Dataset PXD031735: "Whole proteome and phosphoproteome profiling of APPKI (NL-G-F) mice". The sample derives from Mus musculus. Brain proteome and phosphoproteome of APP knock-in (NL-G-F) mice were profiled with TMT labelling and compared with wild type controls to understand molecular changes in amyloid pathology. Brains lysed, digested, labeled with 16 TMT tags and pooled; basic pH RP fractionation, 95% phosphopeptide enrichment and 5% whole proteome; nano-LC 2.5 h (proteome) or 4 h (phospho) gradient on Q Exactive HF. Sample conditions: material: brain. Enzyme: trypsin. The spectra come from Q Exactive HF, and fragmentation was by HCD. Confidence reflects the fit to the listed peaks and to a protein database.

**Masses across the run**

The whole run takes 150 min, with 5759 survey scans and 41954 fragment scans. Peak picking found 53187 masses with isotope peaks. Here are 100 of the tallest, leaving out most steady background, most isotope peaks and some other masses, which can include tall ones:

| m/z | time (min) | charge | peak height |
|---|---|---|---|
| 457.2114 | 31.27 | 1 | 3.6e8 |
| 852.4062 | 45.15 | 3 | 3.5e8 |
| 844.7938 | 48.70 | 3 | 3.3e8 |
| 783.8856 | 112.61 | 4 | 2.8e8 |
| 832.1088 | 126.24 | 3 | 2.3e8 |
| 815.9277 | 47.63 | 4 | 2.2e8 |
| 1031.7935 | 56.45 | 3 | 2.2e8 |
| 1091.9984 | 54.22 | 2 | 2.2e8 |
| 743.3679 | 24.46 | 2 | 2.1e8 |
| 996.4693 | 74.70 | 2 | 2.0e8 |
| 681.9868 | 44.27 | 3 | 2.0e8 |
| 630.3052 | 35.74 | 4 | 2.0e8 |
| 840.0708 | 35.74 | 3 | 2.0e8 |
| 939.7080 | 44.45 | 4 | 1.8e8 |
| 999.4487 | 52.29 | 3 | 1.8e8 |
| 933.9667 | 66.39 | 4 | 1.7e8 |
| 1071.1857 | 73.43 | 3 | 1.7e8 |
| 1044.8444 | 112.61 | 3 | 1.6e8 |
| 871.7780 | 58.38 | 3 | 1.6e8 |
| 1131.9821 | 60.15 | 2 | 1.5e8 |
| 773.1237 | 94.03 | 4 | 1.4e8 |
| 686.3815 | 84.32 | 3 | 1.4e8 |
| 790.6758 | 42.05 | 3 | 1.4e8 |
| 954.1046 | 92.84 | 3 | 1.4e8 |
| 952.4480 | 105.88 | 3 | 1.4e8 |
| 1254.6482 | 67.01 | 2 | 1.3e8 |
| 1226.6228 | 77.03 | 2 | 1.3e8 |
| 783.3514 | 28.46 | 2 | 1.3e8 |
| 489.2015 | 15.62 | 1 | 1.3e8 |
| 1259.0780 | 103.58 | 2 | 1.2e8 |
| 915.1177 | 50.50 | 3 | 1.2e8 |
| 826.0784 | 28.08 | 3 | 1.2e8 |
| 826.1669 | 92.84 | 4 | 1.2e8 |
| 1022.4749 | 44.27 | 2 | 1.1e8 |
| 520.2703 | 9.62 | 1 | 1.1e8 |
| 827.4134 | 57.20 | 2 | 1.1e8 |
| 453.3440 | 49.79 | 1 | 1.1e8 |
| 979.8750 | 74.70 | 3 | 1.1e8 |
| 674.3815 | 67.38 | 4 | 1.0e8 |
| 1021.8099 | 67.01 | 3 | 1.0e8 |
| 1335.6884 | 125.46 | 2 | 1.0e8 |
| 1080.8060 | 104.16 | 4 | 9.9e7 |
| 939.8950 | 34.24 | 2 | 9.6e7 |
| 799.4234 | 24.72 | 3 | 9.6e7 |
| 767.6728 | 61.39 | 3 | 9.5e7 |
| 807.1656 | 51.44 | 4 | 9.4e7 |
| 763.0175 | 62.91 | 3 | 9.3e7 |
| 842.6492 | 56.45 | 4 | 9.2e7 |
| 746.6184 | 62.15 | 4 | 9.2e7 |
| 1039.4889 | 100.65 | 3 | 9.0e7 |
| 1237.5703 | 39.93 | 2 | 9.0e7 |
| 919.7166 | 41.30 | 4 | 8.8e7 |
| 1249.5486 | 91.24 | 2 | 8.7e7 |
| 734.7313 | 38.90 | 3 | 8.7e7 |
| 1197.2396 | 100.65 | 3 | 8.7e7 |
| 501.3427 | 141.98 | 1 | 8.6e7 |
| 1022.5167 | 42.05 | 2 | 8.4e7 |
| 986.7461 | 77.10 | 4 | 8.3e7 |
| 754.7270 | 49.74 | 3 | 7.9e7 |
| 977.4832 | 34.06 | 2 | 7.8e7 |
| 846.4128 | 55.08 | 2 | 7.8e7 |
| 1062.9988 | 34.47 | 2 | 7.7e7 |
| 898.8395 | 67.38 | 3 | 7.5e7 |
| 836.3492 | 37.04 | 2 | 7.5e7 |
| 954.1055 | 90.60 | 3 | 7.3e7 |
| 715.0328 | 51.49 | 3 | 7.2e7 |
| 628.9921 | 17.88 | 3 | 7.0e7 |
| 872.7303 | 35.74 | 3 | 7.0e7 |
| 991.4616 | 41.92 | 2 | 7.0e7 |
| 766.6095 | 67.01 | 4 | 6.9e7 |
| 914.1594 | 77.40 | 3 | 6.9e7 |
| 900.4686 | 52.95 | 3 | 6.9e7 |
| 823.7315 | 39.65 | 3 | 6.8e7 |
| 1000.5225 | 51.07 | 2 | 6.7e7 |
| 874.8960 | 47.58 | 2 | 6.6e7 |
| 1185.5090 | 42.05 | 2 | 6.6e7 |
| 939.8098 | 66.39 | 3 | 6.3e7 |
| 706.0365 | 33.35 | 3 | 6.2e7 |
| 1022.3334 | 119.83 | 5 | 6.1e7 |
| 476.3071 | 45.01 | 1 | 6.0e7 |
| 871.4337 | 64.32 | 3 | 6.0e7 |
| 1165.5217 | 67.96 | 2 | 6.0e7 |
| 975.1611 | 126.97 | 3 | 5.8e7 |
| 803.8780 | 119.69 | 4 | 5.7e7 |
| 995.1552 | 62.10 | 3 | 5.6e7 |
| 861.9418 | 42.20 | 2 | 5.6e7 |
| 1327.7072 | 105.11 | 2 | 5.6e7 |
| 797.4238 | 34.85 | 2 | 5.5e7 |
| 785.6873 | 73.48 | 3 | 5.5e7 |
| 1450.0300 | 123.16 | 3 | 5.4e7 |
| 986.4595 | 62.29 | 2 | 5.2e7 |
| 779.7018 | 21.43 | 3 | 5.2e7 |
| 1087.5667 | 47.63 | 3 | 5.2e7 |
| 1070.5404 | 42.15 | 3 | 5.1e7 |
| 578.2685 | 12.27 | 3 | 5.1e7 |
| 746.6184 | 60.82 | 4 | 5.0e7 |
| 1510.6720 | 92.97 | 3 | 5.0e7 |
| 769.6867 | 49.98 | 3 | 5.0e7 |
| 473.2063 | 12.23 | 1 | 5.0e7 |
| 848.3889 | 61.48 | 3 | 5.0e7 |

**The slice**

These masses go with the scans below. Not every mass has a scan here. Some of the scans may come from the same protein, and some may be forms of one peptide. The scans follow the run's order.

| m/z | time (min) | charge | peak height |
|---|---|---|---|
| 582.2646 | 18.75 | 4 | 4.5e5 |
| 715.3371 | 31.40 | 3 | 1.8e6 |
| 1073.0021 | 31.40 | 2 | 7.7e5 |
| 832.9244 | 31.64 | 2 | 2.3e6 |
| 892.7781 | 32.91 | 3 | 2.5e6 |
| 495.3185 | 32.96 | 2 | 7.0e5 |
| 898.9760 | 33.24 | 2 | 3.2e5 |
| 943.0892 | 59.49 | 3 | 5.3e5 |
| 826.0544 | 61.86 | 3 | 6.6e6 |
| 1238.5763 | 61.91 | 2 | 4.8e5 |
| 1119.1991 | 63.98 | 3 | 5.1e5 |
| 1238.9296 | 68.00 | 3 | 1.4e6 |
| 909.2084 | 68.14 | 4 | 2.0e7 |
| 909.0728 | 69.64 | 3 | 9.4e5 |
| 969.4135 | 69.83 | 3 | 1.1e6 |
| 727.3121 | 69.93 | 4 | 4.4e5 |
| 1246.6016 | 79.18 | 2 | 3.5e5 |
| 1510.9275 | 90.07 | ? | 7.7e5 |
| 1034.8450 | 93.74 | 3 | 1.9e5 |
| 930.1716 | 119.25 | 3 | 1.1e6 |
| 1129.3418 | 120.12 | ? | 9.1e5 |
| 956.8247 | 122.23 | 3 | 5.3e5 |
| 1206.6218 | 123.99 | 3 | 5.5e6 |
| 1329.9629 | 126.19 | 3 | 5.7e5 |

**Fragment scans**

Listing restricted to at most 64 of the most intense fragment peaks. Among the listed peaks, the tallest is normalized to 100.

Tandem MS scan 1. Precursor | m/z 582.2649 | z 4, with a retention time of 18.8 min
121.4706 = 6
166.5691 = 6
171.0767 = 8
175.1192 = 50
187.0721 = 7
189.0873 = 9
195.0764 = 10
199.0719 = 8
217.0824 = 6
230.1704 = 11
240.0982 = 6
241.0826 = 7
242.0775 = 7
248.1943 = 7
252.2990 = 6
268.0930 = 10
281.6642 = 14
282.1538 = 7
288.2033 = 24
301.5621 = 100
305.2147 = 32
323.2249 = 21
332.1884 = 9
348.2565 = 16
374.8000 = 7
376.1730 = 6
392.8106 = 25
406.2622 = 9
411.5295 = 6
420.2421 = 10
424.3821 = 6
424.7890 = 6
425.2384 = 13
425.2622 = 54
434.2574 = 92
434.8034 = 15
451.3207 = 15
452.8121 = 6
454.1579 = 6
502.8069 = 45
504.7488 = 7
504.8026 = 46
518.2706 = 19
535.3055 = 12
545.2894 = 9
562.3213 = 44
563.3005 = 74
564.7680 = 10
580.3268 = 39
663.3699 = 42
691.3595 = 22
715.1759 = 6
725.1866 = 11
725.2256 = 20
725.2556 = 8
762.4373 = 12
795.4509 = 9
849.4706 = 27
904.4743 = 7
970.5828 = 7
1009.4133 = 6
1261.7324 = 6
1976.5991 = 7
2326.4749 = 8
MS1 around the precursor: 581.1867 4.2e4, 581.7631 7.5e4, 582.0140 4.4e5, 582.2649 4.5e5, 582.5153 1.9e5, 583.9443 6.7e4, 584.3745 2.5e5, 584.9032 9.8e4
Peptide call: (tmtpro)-EEQTDTS(ph)DGESVTHHIR as its M+1 isotope (confidence 40%); alternatively (tmtpro)-EEQT(ph)DTSDGESVTHHIR as its M+1 isotope (confidence 30%); alternatively (tmtpro)-EEQTDT(ph)SDGESVTHHIR as its M+1 isotope (confidence 25%)
The site of the modification is ambiguous.
Fragment assignments, assuming the first: b1 = 434.2574; b2 = 563.3005; y3 = 425.2622; y1 = 175.1192; y4 = 562.3213; y5 = 663.3699; cleaved tag = 305.2147; y7 = 849.4706; y2 = 288.2033; b3 = 691.3595; y9++ = 518.2706; y4++ = 281.6642; y7++ = 425.2384; y6 = 762.4373; a2 = 535.3055; b2-H2O = 545.2894; y5++ = 332.1884; a1 = 406.2622; int TD-CO = 189.0873; int TD-H2O = 199.0719; int GE = 187.0721; int THH = 376.1730; int TD = 217.0824

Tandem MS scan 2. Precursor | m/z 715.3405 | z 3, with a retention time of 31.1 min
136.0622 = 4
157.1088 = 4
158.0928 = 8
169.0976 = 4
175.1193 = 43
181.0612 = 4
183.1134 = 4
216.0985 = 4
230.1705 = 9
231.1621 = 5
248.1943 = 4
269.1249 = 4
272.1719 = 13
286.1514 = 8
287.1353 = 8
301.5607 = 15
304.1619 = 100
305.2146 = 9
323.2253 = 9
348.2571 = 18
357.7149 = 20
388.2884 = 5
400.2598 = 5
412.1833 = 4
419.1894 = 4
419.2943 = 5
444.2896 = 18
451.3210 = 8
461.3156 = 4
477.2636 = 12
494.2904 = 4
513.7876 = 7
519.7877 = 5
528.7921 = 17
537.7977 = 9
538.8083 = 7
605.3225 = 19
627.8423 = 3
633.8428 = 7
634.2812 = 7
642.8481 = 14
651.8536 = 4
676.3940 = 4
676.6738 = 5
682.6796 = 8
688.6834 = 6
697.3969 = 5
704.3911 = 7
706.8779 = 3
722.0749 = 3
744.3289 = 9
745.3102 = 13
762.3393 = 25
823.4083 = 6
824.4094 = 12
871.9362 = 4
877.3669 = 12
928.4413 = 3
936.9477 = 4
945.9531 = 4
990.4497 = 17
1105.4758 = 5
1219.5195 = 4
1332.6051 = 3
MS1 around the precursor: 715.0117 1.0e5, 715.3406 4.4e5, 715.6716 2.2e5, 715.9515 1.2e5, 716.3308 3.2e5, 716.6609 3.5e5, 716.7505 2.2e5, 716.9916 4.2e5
Peptide call: (tmtpro)-RPSS(ph)LNDLDQSQDER (confidence 70%); alternatively (tmtpro)-RPS(ph)SLNDLDQSQDER (confidence 30%)
The site of the modification is ambiguous.
Fragment assignments, assuming the first: y2 = 304.1619; y1 = 175.1193; y6 = 762.3393; b4-H3PO4++ = 357.7149; y8 = 990.4497; b7-H3PO4++ = 528.7921; b9-H3PO4++ = 642.8481; y6-NH3 = 745.3102; y7 = 877.3669; cleaved tag = 305.2146; y6-H2O = 744.3289; y1-NH3 = 158.0928; y2-H2O = 286.1514; precursor-H3PO4+++ = 682.6796; y2-NH3 = 287.1353; y5 = 634.2812; b1++ = 231.1621; y9 = 1105.4758; int QS = 216.0985; y1-H2O = 157.1088; b13-H3PO4++ = 871.9362; b1 = 461.3156; y3 = 419.1894; y10 = 1219.5195; y11 = 1332.6051; b10-H3PO4++ = 706.8779

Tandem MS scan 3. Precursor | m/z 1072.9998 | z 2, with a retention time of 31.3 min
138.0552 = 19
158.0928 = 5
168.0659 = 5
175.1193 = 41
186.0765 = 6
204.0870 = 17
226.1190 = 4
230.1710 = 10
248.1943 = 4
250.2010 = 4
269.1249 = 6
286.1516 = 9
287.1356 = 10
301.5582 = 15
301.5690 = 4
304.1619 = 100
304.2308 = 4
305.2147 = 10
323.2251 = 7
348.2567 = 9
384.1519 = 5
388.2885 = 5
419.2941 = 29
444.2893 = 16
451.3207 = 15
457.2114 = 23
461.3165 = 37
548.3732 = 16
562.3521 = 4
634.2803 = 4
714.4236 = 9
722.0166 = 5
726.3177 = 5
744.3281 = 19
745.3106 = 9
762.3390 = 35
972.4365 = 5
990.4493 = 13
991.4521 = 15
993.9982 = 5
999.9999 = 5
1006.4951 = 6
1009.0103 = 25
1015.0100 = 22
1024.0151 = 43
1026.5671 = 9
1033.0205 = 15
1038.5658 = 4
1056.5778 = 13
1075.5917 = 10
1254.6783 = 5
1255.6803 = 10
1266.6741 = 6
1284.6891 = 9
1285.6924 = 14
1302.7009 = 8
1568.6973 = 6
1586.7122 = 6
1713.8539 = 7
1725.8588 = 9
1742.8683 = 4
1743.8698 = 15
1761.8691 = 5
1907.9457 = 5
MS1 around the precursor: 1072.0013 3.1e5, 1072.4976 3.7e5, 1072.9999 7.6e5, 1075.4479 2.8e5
Peptide call: (tmtpro)-RPSS(ph)LNDLDQSQDER as its M+1 isotope (confidence 55%); alternatively (tmtpro)-RPS(ph)SLNDLDQSQDER as its M+1 isotope (confidence 45%)
The site of the modification is ambiguous.
Fragment assignments, assuming the first: y2 = 304.1619; y1 = 175.1193; b1 = 461.3165; y6 = 762.3390; y6-H2O = 744.3281; b13-H3PO4 13C = 1743.8698; y8 13C = 991.4521; b9-H3PO4 13C = 1285.6924; y8 = 990.4493; b7-H3PO4 = 1056.5778; cleaved tag = 305.2147; y2-NH3 = 287.1356; b9-H3PO4 = 1284.6891; y6-NH3 = 745.3106; y2-H2O = 286.1516; b4-H3PO4 = 714.4236; y8-H2O = 972.4365; y1-NH3 = 158.0928; b13-H3PO4 = 1742.8683; y5 = 634.2803

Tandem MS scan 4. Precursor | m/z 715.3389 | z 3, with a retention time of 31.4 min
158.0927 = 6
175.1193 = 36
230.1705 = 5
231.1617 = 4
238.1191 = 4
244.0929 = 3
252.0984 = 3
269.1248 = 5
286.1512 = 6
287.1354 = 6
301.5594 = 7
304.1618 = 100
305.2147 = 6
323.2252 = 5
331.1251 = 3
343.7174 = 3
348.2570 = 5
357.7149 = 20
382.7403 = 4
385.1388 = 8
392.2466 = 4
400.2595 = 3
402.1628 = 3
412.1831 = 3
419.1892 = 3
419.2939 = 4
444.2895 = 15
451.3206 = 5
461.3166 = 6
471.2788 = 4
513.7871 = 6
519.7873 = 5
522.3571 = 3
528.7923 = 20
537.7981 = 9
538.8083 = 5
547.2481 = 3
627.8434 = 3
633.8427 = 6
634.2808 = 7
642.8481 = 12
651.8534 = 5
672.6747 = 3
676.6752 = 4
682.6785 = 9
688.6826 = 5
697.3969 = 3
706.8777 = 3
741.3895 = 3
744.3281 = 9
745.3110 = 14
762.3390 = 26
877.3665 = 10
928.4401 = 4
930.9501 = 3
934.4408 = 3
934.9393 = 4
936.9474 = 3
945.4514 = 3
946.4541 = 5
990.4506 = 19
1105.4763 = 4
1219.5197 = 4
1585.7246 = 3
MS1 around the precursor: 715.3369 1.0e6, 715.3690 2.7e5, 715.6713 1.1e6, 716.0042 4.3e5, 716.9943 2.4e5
Peptide call: (tmtpro)-RPSS(ph)LNDLDQSQDER (confidence 65%); alternatively (tmtpro)-RPS(ph)SLNDLDQSQDER (confidence 30%)
The site of the modification is ambiguous.
Fragment assignments, assuming the first: y2 = 304.1618; y1 = 175.1193; y6 = 762.3390; b7-H3PO4++ = 528.7923; b4-H3PO4++ = 357.7149; y8 = 990.4506; y6-NH3 = 745.3110; b9-H3PO4++ = 642.8481; y7 = 877.3665; precursor-H3PO4+++ = 682.6785; y6-H2O = 744.3281; y5 = 634.2808; y2-H2O = 286.1512; b1 = 461.3166; y1-NH3 = 158.0927; y2-NH3 = 287.1354; cleaved tag = 305.2147; b1++ = 231.1617; y10 = 1219.5197; b6-H3PO4++ = 471.2788; y9 = 1105.4763; y3 = 419.1892; int DQ = 244.0929; y14-H3PO4 = 1585.7246; y3-NH3 = 402.1628; int DQS = 331.1251; y4 = 547.2481; b10-H3PO4++ = 706.8777

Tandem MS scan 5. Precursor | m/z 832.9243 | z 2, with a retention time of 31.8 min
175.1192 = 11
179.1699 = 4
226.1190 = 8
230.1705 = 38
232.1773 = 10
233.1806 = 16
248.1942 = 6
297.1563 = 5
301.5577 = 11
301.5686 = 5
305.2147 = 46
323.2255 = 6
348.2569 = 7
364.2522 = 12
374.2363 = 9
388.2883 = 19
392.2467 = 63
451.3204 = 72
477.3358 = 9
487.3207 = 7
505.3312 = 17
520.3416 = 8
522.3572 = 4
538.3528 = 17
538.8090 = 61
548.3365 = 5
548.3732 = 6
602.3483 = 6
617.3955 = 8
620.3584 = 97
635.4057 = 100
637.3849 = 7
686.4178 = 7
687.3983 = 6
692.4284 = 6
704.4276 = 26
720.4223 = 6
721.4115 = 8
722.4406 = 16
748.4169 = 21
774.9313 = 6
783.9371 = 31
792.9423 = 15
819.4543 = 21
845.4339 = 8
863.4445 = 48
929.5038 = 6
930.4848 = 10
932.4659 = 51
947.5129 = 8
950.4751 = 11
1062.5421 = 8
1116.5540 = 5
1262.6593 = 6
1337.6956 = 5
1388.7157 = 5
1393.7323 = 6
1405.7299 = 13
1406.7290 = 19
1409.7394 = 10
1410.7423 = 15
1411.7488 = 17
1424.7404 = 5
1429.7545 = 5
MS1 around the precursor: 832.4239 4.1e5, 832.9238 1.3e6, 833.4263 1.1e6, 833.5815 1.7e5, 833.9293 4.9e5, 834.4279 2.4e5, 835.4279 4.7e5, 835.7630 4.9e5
Peptide call: (tmtpro)-SLDQDS(ph)PSK(tmtpro) (confidence 99%)
Fragment assignments: y3 = 635.4057; b3 = 620.3584; y1 = 451.3204; b1 = 392.2467; b6-H3PO4 = 932.4659; b5 = 863.4445; cleaved tag = 305.2147; precursor-H3PO4++ = 783.9371; y4-H3PO4 = 704.4276; b4 = 748.4169; y5-H3PO4 = 819.4543; b2 = 505.3312; y2 = 538.3528; a1 = 364.2522; a2 = 477.3358; y3-H2O = 617.3955; y2-H2O = 520.3416; y6-H3PO4 = 947.5129; b5-H2O = 845.4339; y7-H3PO4 = 1062.5421; b2-H2O = 487.3207; b3-H2O = 602.3483; a4 = 720.4223; b8-H3PO4 = 1116.5540

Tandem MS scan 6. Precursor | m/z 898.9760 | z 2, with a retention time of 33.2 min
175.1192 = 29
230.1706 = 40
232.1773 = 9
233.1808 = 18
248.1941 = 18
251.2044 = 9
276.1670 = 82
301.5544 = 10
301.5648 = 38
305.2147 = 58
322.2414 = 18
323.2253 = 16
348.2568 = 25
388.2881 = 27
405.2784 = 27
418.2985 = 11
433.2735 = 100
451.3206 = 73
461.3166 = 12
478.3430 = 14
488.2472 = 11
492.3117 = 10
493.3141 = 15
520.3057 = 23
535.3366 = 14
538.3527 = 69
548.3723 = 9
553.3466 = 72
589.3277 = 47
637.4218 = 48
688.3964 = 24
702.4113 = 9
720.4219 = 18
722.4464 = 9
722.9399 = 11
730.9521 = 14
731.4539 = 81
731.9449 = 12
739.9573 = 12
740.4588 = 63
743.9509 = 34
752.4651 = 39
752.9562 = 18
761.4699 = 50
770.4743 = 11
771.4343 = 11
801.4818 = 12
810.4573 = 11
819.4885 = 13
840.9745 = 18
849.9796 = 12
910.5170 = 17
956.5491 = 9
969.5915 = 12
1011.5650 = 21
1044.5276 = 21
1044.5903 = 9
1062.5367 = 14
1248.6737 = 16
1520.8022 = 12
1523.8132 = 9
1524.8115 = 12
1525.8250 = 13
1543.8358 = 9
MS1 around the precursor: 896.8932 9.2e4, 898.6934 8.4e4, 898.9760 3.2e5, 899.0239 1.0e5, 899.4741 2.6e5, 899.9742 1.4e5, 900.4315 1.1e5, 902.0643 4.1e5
Peptide call: (tmtpro)-QSS(ph)VTGTDVSK(tmtpro) (confidence 90%)
Fragment assignments: b1 = 433.2735; y1 = 451.3206; y2 = 538.3527; cleaved tag = 305.2147; y3 = 637.4218; b3-H3PO4 = 589.3277; a1 = 405.2784; b4-H3PO4 = 688.3964; b2 = 520.3057; y7 = 1011.5650; y6 = 910.5170; b8-H3PO4 = 1062.5367; precursor-H3PO4++ = 849.9796; a2 = 492.3117

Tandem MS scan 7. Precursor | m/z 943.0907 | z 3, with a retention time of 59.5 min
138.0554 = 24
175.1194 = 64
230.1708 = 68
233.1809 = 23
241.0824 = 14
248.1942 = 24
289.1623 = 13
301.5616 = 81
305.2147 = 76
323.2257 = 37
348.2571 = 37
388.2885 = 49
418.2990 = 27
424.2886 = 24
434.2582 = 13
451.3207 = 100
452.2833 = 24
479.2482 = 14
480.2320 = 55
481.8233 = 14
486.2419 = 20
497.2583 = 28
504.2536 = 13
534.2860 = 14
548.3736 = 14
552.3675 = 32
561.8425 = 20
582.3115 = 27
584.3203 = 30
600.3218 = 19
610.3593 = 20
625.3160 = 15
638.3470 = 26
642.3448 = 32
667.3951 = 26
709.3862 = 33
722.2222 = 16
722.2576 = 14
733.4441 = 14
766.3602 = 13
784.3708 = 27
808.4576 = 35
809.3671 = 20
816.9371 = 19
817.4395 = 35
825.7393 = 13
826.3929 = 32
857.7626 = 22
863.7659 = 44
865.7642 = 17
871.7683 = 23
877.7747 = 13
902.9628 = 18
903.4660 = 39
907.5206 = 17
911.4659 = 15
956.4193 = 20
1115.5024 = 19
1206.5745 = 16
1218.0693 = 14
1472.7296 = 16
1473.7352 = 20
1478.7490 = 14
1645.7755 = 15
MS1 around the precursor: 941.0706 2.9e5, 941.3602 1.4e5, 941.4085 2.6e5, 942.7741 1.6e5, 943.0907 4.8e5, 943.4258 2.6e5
Peptide call: (tmtpro)-FGEAVVVGRPGSGDGDS(ph)DQS(ph)RNR as its M+1 isotope (confidence 98%)
Fragment assignments: cleaved tag = 305.2147; y1 = 175.1194; b16++ 13C = 903.4660; b14++ 13C = 817.4395; b5 = 808.4576; b4 = 709.3862; y5-H3PO4 = 642.3448; b3 = 638.3470; b1 = 452.2833; a1 = 424.2886; b9++ = 610.3593; b14++ = 816.9371; b16++ = 902.9628; b6 = 907.5206; y2 = 289.1623

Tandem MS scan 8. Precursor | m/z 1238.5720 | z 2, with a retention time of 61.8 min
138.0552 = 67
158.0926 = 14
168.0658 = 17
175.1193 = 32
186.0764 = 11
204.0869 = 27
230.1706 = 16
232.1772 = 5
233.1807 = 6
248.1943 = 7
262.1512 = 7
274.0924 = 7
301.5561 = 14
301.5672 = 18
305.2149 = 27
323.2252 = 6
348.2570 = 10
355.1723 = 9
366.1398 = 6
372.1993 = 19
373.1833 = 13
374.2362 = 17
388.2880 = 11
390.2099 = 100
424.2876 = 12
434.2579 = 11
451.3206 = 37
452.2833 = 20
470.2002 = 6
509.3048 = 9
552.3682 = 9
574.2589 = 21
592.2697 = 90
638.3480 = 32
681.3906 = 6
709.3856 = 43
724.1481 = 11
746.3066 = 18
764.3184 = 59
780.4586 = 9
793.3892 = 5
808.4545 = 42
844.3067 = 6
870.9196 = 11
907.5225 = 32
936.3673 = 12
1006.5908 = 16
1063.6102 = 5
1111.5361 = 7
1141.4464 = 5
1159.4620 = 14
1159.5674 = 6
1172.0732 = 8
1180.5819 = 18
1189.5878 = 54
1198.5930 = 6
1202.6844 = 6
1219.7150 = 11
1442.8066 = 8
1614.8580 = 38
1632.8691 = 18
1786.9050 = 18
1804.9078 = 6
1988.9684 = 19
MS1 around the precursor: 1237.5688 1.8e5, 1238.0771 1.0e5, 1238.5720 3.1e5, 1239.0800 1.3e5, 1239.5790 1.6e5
Peptide call: (tmtpro)-FGEAVVVGRPGS(ph)GDGDSDQSR (confidence 99%)
Fragment assignments: y3 = 390.2099; y5 = 592.2697; y7 = 764.3184; precursor-H3PO4++ = 1189.5878; b4 = 709.3856; b5 = 808.4545; b14-H3PO4 = 1614.8580; b3 = 638.3480; b6 = 907.5225; y1 = 175.1193; cleaved tag = 305.2149; y5-H2O = 574.2589; b1 = 452.2833; y3-H2O = 372.1993; b18-H3PO4 = 1988.9684; y7-H2O = 746.3066; b16-H3PO4 = 1786.9050; b7 = 1006.5908; y12-H3PO4 = 1159.4620; y1-NH3 = 158.0926; y3-NH3 = 373.1833; y9 = 936.3673; a1 = 424.2876; b9 = 1219.7150; y18-H3PO4++ = 870.9196; a5 = 780.4586; b2 = 509.3048; b12-H3PO4 = 1442.8066; y2 = 262.1512; a4 = 681.3906; b9-NH3 = 1202.6844; b8 = 1063.6102

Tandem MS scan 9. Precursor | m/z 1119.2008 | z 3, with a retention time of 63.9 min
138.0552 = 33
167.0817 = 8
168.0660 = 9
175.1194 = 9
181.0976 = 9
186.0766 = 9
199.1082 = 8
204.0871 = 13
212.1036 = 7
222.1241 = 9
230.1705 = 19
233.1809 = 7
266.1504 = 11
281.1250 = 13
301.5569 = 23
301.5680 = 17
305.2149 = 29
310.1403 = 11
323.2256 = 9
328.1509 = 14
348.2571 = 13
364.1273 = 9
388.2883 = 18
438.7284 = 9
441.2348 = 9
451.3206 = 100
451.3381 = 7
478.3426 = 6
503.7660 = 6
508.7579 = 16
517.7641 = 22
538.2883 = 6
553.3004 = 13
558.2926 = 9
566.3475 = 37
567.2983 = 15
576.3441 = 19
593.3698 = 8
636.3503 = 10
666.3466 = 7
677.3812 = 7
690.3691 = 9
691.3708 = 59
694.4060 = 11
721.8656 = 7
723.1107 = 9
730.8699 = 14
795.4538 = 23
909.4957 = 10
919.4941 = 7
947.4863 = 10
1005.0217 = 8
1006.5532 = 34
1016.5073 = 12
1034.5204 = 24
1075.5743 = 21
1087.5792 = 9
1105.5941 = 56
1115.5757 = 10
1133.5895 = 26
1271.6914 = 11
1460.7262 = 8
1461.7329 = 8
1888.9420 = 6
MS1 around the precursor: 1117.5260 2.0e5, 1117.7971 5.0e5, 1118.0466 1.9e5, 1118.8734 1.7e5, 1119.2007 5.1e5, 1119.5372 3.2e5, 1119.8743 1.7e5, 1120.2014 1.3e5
Peptide call: (tmtpro)-RDDGQASVPTEISGTS(ph)PVS(ph)PNTQDK(tmtpro) as its M+1 isotope (confidence 85%); alternatively (tmtpro)-RDDGQASVPTEIS(ph)GTSPVS(ph)PNTQDK(tmtpro) as its M+1 isotope (confidence 5%); alternatively (tmtpro)-RDDGQASVPTEISGT(ph)SPVS(ph)PNTQDK(tmtpro) as its M+1 isotope (confidence 5%)
The site of the modification is ambiguous.
Fragment assignments, assuming the first: y1 = 451.3206; b3 = 691.3708; a8 = 1105.5941; y2 = 566.3475; y6 = 1006.5532; cleaved tag = 305.2149; b8 = 1133.5895; b7 = 1034.5204; y4 = 795.4538; b7++ = 517.7641; y7-H3PO4 = 1075.5743; b2 = 576.3441; b7-H2O++ = 508.7579; b8++ = 567.2983; int PTE = 328.1509; b11++ = 730.8699; b7-H2O = 1016.5073; int PTE-H2O = 310.1403; y9-H3PO4 = 1271.6914; y3 = 694.4060; y5 = 909.4957; b6 = 947.4863; b8-H2O = 1115.5757; y9-H3PO4++ = 636.3503; int PT-H2O = 181.0976; int S(ph)PV = 364.1273; b8-H2O++ = 558.2926; b5++ = 438.7284; int PTEI = 441.2348; b11 13C = 1461.7329; b11 = 1460.7262; int PT = 199.1082; int PN = 212.1036; b10++ = 666.3466; a6 = 919.4941; b11-H2O++ = 721.8656; y3-NH3 = 677.3812; y7-H3PO4++ = 538.2883

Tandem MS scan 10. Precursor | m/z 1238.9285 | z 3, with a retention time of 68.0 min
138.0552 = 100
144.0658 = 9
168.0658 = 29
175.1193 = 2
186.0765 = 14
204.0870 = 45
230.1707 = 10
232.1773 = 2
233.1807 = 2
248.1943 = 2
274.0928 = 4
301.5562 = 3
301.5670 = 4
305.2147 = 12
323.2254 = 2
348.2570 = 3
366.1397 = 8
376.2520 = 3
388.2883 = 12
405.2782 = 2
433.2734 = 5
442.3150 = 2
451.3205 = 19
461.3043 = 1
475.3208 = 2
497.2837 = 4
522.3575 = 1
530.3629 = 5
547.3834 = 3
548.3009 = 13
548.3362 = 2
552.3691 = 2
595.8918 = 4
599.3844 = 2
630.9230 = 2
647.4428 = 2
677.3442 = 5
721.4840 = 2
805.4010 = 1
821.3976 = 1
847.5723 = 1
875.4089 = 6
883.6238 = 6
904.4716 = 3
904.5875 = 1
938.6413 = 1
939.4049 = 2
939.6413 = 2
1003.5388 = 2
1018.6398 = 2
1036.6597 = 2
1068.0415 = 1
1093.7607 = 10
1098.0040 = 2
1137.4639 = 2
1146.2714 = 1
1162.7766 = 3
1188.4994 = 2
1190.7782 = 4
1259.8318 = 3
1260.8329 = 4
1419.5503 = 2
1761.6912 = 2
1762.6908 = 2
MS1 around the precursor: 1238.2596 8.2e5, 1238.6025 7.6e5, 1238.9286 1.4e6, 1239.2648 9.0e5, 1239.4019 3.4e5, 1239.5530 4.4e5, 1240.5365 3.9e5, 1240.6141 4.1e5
Peptide call: (tmtpro)-QDEM(ox)DES(ph)DDDLDDK(tmtpro)PS(ph)PIK(tmtpro)K(tmtpro) as its M+2 isotope (confidence 99%)
Fragment assignments: y1 = 451.3205; b2 = 548.3009; cleaved tag = 305.2147; y4 = 1093.7607; b5-CH4SO = 875.4089; y2 = 883.6238; b3 = 677.3442; b1 = 433.2734; y6-H3PO4 13C = 1260.8329; y6-H3PO4 = 1259.8318; y5-H3PO4 = 1162.7766; y4++ = 547.3834; a1 = 405.2782; b5 = 939.4049; y2++ = 442.3150; b7-H3PO4 = 1137.4639

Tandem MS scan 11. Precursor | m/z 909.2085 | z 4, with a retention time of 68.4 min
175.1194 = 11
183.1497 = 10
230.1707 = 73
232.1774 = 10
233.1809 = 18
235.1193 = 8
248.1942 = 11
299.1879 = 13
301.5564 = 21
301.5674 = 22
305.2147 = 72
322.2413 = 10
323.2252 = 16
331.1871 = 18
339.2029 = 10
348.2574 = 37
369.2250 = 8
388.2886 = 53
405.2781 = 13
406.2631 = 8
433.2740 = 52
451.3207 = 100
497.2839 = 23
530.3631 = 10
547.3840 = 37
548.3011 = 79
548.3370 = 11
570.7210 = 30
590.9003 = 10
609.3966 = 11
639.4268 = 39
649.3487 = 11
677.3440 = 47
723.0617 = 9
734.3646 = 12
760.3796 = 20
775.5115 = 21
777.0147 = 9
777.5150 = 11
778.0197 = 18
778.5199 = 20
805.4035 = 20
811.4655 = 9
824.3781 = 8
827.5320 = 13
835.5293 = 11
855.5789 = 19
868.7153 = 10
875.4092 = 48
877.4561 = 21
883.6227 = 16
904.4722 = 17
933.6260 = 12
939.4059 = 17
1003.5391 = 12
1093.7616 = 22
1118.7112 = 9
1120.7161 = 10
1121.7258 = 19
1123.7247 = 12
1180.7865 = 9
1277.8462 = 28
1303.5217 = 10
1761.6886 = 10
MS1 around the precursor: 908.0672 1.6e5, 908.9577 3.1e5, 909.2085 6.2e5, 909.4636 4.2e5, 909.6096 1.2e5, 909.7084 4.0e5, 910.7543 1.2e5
Peptide call: (tmtpro)-QDEM(ox)DES(ph)DDDLDDK(tmtpro)PSPIK(tmtpro)K(tmtpro) as its M+1 isotope (confidence 99%)
Fragment assignments: y1 = 451.3207; b2 = 548.3011; cleaved tag = 305.2147; b1 = 433.2740; b5-CH4SO = 875.4092; b3 = 677.3440; y6++ = 639.4268; y4++ = 547.3840; y7+++ = 570.7210; y6 = 1277.8462; y4 = 1093.7616; b4-CH4SO = 760.3796; y7++ = 855.5789; b5 = 939.4059; y2 = 883.6227; a1 = 405.2781; int PSPIK(tmtpro) = 827.5320; a3 = 649.3487; y5++ = 590.9003; y5 = 1180.7865; b4 = 824.3781

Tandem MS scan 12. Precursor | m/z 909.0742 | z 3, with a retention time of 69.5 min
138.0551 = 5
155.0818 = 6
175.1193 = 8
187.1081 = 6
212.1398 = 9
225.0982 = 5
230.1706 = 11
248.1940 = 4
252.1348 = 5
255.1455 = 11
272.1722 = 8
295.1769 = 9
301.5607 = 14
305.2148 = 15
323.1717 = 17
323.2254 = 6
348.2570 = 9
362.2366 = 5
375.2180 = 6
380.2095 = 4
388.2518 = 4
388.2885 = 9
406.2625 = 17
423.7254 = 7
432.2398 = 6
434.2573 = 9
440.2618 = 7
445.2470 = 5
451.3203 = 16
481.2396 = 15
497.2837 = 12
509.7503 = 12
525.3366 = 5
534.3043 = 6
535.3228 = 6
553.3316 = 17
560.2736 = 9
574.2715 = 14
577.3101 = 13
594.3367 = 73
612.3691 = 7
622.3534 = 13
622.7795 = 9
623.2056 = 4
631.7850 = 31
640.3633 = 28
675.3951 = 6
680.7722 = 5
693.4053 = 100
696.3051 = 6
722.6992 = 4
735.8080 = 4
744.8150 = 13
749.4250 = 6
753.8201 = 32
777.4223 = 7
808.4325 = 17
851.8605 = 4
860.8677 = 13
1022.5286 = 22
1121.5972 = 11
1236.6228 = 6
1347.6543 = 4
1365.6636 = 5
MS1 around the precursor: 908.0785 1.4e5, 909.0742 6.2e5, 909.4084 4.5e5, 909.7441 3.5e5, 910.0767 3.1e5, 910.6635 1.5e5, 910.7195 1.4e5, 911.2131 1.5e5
Peptide call: (tmtpro)-TFSHS(ph)DGEDEDVDVDVPGPAPR (confidence 95%)
Fragment assignments: y7 = 693.4053; y6 = 594.3367; b11-H3PO4++ = 753.8201; b9-H3PO4++ = 631.7850; b3 = 640.3633; y10 = 1022.5286; y8 = 808.4325; b1 = 406.2625; int PGPA = 323.1717; b2 = 553.3316; b6-H3PO4++ = 481.2396; cleaved tag = 305.2148; b8-H3PO4++ = 574.2715; b3-H2O = 622.3534; y6-NH3 = 577.3101; b13-H3PO4++ = 860.8677; b7-H3PO4++ = 509.7503; y5 = 497.2837; y2-NH3 = 255.1455; y11 = 1121.5972; y2 = 272.1722; y1 = 175.1193; y4 = 440.2618; b5-H3PO4++ = 423.7254; b4 = 777.4223; a3 = 612.3691; y12 = 1236.6228; b10-H3PO4++ = 696.3051; a4 = 749.4250; int PG = 155.0818; b2-H2O = 535.3228; a2 = 525.3366; int PGP = 252.1348; int SH = 225.0982; y9-H2O++ = 445.2470; b9++ = 680.7722; y13 = 1365.6636; b4-H2O++ = 380.2095; y13-H2O = 1347.6543

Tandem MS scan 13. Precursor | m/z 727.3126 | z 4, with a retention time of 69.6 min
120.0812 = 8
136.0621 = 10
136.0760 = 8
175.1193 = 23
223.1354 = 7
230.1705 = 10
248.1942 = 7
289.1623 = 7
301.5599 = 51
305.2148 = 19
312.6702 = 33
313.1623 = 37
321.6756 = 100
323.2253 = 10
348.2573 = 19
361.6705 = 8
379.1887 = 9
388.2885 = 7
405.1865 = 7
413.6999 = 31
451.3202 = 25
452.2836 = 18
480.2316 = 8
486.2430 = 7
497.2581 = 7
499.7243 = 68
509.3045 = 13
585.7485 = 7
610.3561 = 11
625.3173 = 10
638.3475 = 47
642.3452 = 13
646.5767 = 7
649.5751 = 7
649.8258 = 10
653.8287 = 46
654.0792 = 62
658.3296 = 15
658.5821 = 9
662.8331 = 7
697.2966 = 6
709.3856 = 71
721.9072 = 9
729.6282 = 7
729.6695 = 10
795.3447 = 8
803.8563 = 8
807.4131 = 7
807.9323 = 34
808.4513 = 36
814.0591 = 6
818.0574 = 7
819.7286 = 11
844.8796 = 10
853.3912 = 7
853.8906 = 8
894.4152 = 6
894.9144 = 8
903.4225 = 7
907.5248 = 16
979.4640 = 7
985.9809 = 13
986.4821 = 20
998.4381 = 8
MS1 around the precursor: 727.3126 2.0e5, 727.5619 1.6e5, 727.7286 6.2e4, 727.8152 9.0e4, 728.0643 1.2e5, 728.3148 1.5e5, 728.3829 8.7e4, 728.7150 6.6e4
Relative to scan 8, the neutral mass is about 430.09 Da heavier. Recurring here: scan 8's b1, b2, b3, b4, b5, b6 and y1.
Peptide call: (tmtpro)-FGEAVVVGRPGS(ph)GDGDS(ph)DQS(ph)RNR (confidence 90%)
Fragment assignments: y5-H3PO4++ = 321.6756; b4 = 709.3856; b3 = 638.3475; b5 = 808.4513; b14-H3PO4++ = 807.9323; y1 = 175.1193; cleaved tag = 305.2148; b1 = 452.2836; b6 = 907.5248; b2 = 509.3045; y5-H3PO4 = 642.3452; b9++ = 610.3561; b12-H3PO4++ = 721.9072; y6-H3PO4++ = 379.1887; F immonium = 120.0812; y2 = 289.1623; y3++ = 223.1354

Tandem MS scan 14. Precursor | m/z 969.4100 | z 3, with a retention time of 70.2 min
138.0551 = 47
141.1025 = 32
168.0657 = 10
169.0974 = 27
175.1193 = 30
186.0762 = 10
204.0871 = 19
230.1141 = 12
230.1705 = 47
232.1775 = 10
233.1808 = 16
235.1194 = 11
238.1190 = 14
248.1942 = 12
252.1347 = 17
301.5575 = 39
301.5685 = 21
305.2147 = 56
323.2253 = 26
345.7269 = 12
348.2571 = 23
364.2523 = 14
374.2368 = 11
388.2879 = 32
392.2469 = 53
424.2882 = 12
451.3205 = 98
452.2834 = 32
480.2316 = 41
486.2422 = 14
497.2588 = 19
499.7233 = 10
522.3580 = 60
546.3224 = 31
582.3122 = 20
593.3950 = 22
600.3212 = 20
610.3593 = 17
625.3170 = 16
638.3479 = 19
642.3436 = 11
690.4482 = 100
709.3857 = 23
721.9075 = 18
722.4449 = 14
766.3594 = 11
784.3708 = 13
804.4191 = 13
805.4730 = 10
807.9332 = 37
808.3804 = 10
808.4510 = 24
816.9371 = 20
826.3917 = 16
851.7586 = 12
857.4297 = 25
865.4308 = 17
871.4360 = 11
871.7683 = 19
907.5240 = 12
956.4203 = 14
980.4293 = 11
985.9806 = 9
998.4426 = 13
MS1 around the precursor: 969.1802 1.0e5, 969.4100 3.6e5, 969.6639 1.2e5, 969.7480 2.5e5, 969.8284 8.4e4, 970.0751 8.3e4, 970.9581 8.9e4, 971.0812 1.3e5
The same neutral mass as scan 13, at another charge. The peaks in common include that scan's b1, b3, b4, b5, b6, b9++ and y1.
Peptide call: (tmtpro)-FGEAVVVGRPGS(ph)GDGDS(ph)DQS(ph)RNR (confidence 80%); alternatively none of these (confidence 20%)
Fragment assignments: cleaved tag = 305.2147; b14-H3PO4++ = 807.9332; b1 = 452.2834; y1 = 175.1193; b5 = 808.4510; b4 = 709.3857; b3 = 638.3479; b12-H3PO4++ = 721.9075; b9++ = 610.3593; a1 = 424.2882; b6 = 907.5240; y5-H3PO4 = 642.3436

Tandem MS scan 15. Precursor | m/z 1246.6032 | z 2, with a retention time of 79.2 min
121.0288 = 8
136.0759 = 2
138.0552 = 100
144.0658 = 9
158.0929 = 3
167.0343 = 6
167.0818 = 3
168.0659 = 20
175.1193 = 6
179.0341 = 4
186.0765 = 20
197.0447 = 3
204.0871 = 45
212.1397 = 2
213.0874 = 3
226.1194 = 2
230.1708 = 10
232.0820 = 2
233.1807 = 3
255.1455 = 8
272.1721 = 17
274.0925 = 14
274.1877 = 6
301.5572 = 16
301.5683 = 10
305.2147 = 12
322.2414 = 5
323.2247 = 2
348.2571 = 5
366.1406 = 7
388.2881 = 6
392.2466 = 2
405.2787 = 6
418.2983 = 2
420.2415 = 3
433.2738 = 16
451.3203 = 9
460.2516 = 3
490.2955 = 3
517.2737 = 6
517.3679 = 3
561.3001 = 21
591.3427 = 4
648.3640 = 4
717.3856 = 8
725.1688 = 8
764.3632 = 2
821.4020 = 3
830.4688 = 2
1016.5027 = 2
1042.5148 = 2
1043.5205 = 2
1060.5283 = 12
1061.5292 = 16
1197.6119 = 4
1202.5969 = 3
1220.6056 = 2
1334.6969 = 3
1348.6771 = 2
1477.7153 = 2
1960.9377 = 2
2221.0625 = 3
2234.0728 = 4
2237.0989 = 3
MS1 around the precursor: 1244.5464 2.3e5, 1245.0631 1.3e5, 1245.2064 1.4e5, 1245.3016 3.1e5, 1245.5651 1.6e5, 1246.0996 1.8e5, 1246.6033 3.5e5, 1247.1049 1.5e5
Peptide call: (tmtpro)-QGTGS(ph)LSESSIPSISDTSTPR as its M+1 isotope (confidence 50%); alternatively (tmtpro)-QGTGSLSESS(ph)IPSISDTSTPR as its M+1 isotope (confidence 15%); alternatively (tmtpro)-QGTGSLSES(ph)SIPSISDTSTPR as its M+1 isotope (confidence 15%); alternatively (tmtpro)-QGTGSLS(ph)ESSIPSISDTSTPR as its M+1 isotope (confidence 10%)
The site of the modification is ambiguous.
Fragment assignments, assuming the first: y5 = 561.3001; y2 = 272.1721; y10 13C = 1061.5292; b1 = 433.2738; cleaved tag = 305.2147; y10 = 1060.5283; b5-H3PO4 = 717.3856; y2-NH3 = 255.1455; a1 = 405.2787; y1 = 175.1193; b4 = 648.3640; b3 = 591.3427; b2 = 490.2955; y1-NH3 = 158.0929; y4 = 460.2516; b6-H3PO4 = 830.4688; b10-H3PO4 = 1220.6056; y10-H2O 13C = 1043.5205; y20-H3PO4 = 1960.9377; y10-H2O = 1042.5148

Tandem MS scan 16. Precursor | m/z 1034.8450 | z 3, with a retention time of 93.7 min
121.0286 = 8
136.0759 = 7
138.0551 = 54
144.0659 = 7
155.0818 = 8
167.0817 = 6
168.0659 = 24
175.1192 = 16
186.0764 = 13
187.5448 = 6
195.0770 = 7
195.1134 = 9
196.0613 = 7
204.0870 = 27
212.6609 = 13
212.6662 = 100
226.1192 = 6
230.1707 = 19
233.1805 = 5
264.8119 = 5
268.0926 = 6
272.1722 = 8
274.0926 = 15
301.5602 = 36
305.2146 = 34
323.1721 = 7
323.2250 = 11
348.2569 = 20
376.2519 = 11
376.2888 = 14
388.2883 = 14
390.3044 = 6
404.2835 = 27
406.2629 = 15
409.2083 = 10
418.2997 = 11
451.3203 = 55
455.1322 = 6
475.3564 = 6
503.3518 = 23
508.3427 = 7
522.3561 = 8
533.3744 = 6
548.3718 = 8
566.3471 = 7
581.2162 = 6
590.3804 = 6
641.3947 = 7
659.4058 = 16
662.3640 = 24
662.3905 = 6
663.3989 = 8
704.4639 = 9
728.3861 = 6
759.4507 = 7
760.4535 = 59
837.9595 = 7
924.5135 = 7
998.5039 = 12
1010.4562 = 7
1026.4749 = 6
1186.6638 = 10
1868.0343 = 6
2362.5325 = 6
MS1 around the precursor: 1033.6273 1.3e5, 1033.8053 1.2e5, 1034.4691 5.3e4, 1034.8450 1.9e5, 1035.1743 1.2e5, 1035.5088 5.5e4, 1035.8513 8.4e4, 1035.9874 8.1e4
Peptide call: (tmtpro)-VVSS(ph)PSM(ox)S(ph)PRPPVDPSELPPDK(tmtpro) (confidence 70%); alternatively (tmtpro)-VVSS(ph)PS(ph)M(ox)SPRPPVDPSELPPDK(tmtpro) (confidence 15%); alternatively (tmtpro)-VVSSPS(ph)M(ox)S(ph)PRPPVDPSELPPDK(tmtpro) (confidence 5%)
The site of the modification is ambiguous.
Fragment assignments, assuming the first: y4 = 760.4535; y1 = 451.3203; cleaved tag = 305.2146; b1 = 404.2835; int PRPPVD = 662.3640; b2 = 503.3518; b4-H3PO4 = 659.4058; a1 = 376.2888; int PPVD = 409.2083; y8 = 1186.6638; y3 = 663.3989; y2 = 566.3471; y14++ = 924.5135; a2 = 475.3564; b3 = 590.3804

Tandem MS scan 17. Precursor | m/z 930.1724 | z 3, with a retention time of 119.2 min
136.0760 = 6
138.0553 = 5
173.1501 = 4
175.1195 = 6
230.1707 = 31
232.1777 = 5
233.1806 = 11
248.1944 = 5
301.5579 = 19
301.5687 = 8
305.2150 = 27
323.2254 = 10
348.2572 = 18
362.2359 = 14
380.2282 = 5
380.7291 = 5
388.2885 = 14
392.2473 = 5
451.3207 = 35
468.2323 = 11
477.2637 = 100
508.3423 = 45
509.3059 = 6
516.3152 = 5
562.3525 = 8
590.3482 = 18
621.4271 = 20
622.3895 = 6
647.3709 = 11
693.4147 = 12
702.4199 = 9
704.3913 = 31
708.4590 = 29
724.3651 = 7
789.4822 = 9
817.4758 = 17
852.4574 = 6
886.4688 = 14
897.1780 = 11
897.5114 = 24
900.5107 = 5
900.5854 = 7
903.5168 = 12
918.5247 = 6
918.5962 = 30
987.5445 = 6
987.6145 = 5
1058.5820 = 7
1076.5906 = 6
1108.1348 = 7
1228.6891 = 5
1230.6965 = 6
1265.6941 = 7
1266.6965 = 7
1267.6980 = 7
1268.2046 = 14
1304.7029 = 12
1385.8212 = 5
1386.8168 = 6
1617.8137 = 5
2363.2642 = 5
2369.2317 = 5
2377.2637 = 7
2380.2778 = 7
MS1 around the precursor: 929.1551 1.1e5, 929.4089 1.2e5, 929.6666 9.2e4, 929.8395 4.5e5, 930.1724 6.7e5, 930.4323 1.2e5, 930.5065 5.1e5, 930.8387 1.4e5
Peptide call: (tmtpro)-GDIGGLTSALDNQRS(ph)PLSLGK(tmtpro) as its M+1 isotope (confidence 99%)
Fragment assignments: b2 = 477.2637; y2 = 508.3423; y1 = 451.3207; b5 = 704.3913; y6 = 918.5962; y4 = 708.4590; cleaved tag = 305.2150; precursor-H3PO4+++ 13C = 897.5114; y3 = 621.4271; b3 = 590.3482; b6 = 817.4758; b15-H3PO4++ = 886.4688; b1 = 362.2359; b11 = 1304.7029; y10-H3PO4++ = 693.4147; precursor-H3PO4+++ = 897.1780; b4 = 647.3709; a6 = 789.4822; a3 = 562.3525; b9-H2O = 1058.5820; y6-H2O = 900.5854; b9 = 1076.5906; b7 = 918.5247; y10-H3PO4 13C = 1386.8168; b8-H2O = 987.5445; b7-H2O = 900.5107; y10-H3PO4 = 1385.8212; y7-H3PO4 = 987.6145

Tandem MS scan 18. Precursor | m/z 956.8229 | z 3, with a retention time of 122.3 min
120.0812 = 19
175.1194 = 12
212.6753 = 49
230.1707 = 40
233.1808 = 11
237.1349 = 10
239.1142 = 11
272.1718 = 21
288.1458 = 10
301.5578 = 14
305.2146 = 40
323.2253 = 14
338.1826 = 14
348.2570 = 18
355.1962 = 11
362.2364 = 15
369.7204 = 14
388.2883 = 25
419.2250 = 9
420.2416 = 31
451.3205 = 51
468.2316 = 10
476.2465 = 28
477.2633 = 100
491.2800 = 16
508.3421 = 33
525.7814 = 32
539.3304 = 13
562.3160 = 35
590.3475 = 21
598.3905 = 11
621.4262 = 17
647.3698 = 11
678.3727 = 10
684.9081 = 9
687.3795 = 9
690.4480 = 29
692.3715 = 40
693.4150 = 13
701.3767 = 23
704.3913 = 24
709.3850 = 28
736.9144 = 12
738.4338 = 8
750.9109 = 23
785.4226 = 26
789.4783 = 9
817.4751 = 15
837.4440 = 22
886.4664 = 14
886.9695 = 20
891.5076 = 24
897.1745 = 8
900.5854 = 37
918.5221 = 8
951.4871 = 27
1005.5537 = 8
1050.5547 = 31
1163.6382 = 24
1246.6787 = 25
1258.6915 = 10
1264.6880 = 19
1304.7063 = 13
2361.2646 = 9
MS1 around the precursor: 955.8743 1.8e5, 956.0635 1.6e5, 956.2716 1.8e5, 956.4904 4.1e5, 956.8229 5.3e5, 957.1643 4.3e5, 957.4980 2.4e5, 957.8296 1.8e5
Peptide call: (tmtpro)-GDIGGLTSALDNQRS(ph)PLS(ph)LGK(tmtpro) as its M+1 isotope (confidence 90%)
Fragment assignments: b2 = 477.2633; y1 = 451.3205; cleaved tag = 305.2146; y6-H3PO4 = 900.5854; y2 = 508.3421; y4-H3PO4 = 690.4480; b5 = 704.3913; b3 = 590.3475; b15-H3PO4++ 13C = 886.9695; y3 = 621.4262; b6 = 817.4751; b1 = 362.2364; b15-H3PO4++ = 886.4664; b11 = 1304.7063; b4 = 647.3698; a6 = 789.4783; b8 = 1005.5537; b7 = 918.5221

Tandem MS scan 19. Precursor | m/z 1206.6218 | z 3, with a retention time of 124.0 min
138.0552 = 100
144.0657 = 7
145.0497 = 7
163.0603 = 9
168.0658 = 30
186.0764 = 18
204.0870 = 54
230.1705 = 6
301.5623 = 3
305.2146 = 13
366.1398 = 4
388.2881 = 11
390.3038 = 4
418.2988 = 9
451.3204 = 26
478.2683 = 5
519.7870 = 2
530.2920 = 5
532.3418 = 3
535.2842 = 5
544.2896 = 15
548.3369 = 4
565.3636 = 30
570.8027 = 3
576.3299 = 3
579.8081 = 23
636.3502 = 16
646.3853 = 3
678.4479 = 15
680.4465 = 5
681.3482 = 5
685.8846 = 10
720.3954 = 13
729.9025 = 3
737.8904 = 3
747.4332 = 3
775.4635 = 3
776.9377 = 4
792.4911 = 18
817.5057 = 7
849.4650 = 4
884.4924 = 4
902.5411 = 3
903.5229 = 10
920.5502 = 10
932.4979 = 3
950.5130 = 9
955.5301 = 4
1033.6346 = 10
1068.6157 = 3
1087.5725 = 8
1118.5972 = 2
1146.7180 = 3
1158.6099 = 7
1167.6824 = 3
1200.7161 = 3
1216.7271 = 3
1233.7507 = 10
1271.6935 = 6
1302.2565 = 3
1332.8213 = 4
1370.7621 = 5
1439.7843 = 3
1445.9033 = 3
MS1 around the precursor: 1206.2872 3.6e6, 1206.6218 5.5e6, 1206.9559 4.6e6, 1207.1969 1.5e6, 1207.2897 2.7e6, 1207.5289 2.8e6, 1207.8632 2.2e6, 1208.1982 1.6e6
Peptide call: (tmtpro)-IN(HexNAc2Hex5)NTHALVSLLQNLNK(tmtpro) as its M+1 isotope (confidence 90%)
Fragment assignments: oxonium HexNAc fragment = 138.0552; oxonium HexNAc = 204.0870; y2 = 565.3636; oxonium HexNAc-2H2O = 168.0658; y1 = 451.3204; y4 = 792.4911; oxonium HexNAc-H2O = 186.0764; y3 = 678.4479; cleaved tag = 305.2146; y5 = 920.5502; y6 = 1033.6346; y8 = 1233.7507; y5-NH3 = 903.5229; b1 = 418.2988; oxonium HexNAc fragment = 144.0657; b6++ = 478.2683; a1 = 390.3038; y2-NH3 = 548.3369; oxonium HexHexNAc = 366.1398; b6 = 955.5301; y9 = 1332.8213; b5 = 884.4924; b4 = 747.4332; y8-NH3 = 1216.7271; b3 = 646.3853; y4-NH3 = 775.4635; Y1++ = 1302.2565; b7 = 1068.6157; b8 = 1167.6824; b2 = 532.3418; y7 = 1146.7180; Y0++ = 1200.7161; y10 = 1445.9033

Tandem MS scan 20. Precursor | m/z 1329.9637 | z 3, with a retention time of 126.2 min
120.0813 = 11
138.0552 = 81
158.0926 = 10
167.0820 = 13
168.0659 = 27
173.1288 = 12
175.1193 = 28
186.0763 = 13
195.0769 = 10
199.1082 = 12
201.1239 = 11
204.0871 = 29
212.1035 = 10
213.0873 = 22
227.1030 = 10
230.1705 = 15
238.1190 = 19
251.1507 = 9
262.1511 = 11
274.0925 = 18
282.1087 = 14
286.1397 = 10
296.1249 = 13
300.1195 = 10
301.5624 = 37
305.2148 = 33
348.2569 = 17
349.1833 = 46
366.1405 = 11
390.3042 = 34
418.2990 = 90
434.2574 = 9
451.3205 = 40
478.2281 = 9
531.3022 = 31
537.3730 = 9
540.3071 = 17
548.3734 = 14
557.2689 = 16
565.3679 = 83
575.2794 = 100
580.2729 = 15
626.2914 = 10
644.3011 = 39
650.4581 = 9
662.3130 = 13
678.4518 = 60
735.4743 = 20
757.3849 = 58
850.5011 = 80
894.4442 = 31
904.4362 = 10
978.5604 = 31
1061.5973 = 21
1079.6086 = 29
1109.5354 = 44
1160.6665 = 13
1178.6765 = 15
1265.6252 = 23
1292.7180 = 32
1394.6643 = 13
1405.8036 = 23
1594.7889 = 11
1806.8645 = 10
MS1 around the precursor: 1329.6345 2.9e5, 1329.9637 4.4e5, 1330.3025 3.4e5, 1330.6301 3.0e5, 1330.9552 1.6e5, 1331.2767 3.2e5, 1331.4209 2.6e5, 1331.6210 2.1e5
Peptide call: (tmtpro)-LFLGDQTVNLPTSGPGT(ph)PDSIEGVSQHLS(ph)PESSR as its M+1 isotope (confidence 60%); alternatively (tmtpro)-LFLGDQTVNLPTS(ph)GPGTPDSIEGVSQHLS(ph)PESSR as its M+1 isotope (confidence 20%); alternatively (tmtpro)-LFLGDQTVNLPT(ph)SGPGTPDSIEGVSQHLS(ph)PESSR as its M+1 isotope (confidence 15%)
The site of the modification is ambiguous.
Fragment assignments, assuming the first: y5 = 575.2794; b1 = 418.2990; b2 = 565.3679; b5 = 850.5011; b3 = 678.4518; y7-H3PO4 = 757.3849; y3 = 349.1833; y10-H3PO4 = 1109.5354; y6-H3PO4 = 644.3011; a1 = 390.3042; cleaved tag = 305.2148; b9 = 1292.7180; y8-H3PO4 = 894.4442; b6 = 978.5604; b7 = 1079.6086; y1 = 175.1193; y12-H3PO4 = 1265.6252; b10 = 1405.8036; int PD = 213.0873; b7-H2O = 1061.5973; b4 = 735.4743; y5-H2O = 557.2689; b8 = 1178.6765; int PDS-H2O = 282.1087; y13-H3PO4 = 1394.6643; b8-H2O = 1160.6665; int TV-CO = 173.1288; int PT = 199.1082; y15-H3PO4 = 1594.7889; int TV = 201.1239; y2 = 262.1511; F immonium = 120.0813; int GPG = 212.1035; y1-NH3 = 158.0926; y17-H3PO4 = 1806.8645; int PDS = 300.1195; int PE = 227.1030; int LGD = 286.1397; a2 = 537.3730; a3 = 650.4581; y4 = 478.2281; int HL = 251.1507

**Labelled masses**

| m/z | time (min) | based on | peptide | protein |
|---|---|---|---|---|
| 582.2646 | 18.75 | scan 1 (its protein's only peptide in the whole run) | (tmtpro)-EEQTDTS(ph)DGESVTHHIR as its M+1 isotope (site uncertain) | Gnl1 (rests on one peptide) |
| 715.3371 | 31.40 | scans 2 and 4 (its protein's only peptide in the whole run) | (tmtpro)-RPSS(ph)LNDLDQSQDER (site uncertain) | Jakmip3 (rests on one peptide) |
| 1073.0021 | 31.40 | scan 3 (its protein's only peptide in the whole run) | (tmtpro)-RPSS(ph)LNDLDQSQDER as its M+1 isotope (site uncertain) | Jakmip3 (rests on one peptide) |
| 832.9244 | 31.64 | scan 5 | (tmtpro)-SLDQDS(ph)PSK(tmtpro) | Bltp1 |
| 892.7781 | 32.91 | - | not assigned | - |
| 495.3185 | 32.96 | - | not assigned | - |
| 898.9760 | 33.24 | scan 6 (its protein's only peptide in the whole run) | (tmtpro)-QSS(ph)VTGTDVSK(tmtpro) | Arhgap20 (rests on one peptide) |
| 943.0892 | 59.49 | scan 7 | (tmtpro)-FGEAVVVGRPGSGDGDS(ph)DQS(ph)RNR as its M+1 isotope | Cacna1e |
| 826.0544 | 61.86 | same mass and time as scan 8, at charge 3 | (tmtpro)-FGEAVVVGRPGS(ph)GDGDSDQSR | Cacna1e |
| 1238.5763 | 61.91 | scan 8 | (tmtpro)-FGEAVVVGRPGS(ph)GDGDSDQSR | Cacna1e |
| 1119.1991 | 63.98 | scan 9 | (tmtpro)-RDDGQASVPTEISGTS(ph)PVS(ph)PNTQDK(tmtpro) as its M+1 isotope (site uncertain) | Bltp1 |
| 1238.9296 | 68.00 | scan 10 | (tmtpro)-QDEM(ox)DES(ph)DDDLDDK(tmtpro)PS(ph)PIK(tmtpro)K(tmtpro) as its M+2 isotope | Asap1 |
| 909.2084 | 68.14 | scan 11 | (tmtpro)-QDEM(ox)DES(ph)DDDLDDK(tmtpro)PSPIK(tmtpro)K(tmtpro) as its M+1 isotope | Asap1 |
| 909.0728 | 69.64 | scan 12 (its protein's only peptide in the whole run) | (tmtpro)-TFSHS(ph)DGEDEDVDVDVPGPAPR | Pde8a (rests on one peptide) |
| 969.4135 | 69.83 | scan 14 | (tmtpro)-FGEAVVVGRPGS(ph)GDGDS(ph)DQS(ph)RNR (uncertain) | Cacna1e, if the peptide is right |
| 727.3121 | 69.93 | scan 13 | (tmtpro)-FGEAVVVGRPGS(ph)GDGDS(ph)DQS(ph)RNR | Cacna1e |
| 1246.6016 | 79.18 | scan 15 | (tmtpro)-QGTGS(ph)LSESSIPSISDTSTPR as its M+1 isotope (site uncertain) | Cacna1e |
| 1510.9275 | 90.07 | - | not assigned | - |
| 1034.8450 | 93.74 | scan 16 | (tmtpro)-VVSS(ph)PSM(ox)S(ph)PRPPVDPSELPPDK(tmtpro) (site uncertain) | Bltp1 |
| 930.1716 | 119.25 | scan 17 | (tmtpro)-GDIGGLTSALDNQRS(ph)PLSLGK(tmtpro) as its M+1 isotope | Cacna1e |
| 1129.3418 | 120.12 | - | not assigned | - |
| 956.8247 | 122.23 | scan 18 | (tmtpro)-GDIGGLTSALDNQRS(ph)PLS(ph)LGK(tmtpro) as its M+1 isotope | Cacna1e |
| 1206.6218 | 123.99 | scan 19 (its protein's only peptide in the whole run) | (tmtpro)-IN(HexNAc2Hex5)NTHALVSLLQNLNK(tmtpro) as its M+1 isotope | Cdh13 (rests on one peptide) |
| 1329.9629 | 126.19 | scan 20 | (tmtpro)-LFLGDQTVNLPTSGPGT(ph)PDSIEGVSQHLS(ph)PESSR as its M+1 isotope (site uncertain) | Bltp1 |

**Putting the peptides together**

- Scans 5, 9, 16 and 20: 4 peptides of Bridge-like lipid transfer protein family member 1 (Bltp1, A2AAE1). These scans cover residues 701-722, 1272-1296, 3830-3838 and 4280-4313 of its 5005 residues.
- Scans 7, 8, 13, 15, 17 and 18: 4 peptides of Voltage-dependent R-type calcium channel subunit alpha-1E (Cacna1e, Q61290). These scans cover residues 4-26, 859-879 and 2093-2113 of its 2272 residues. Scan 14 may belong here too.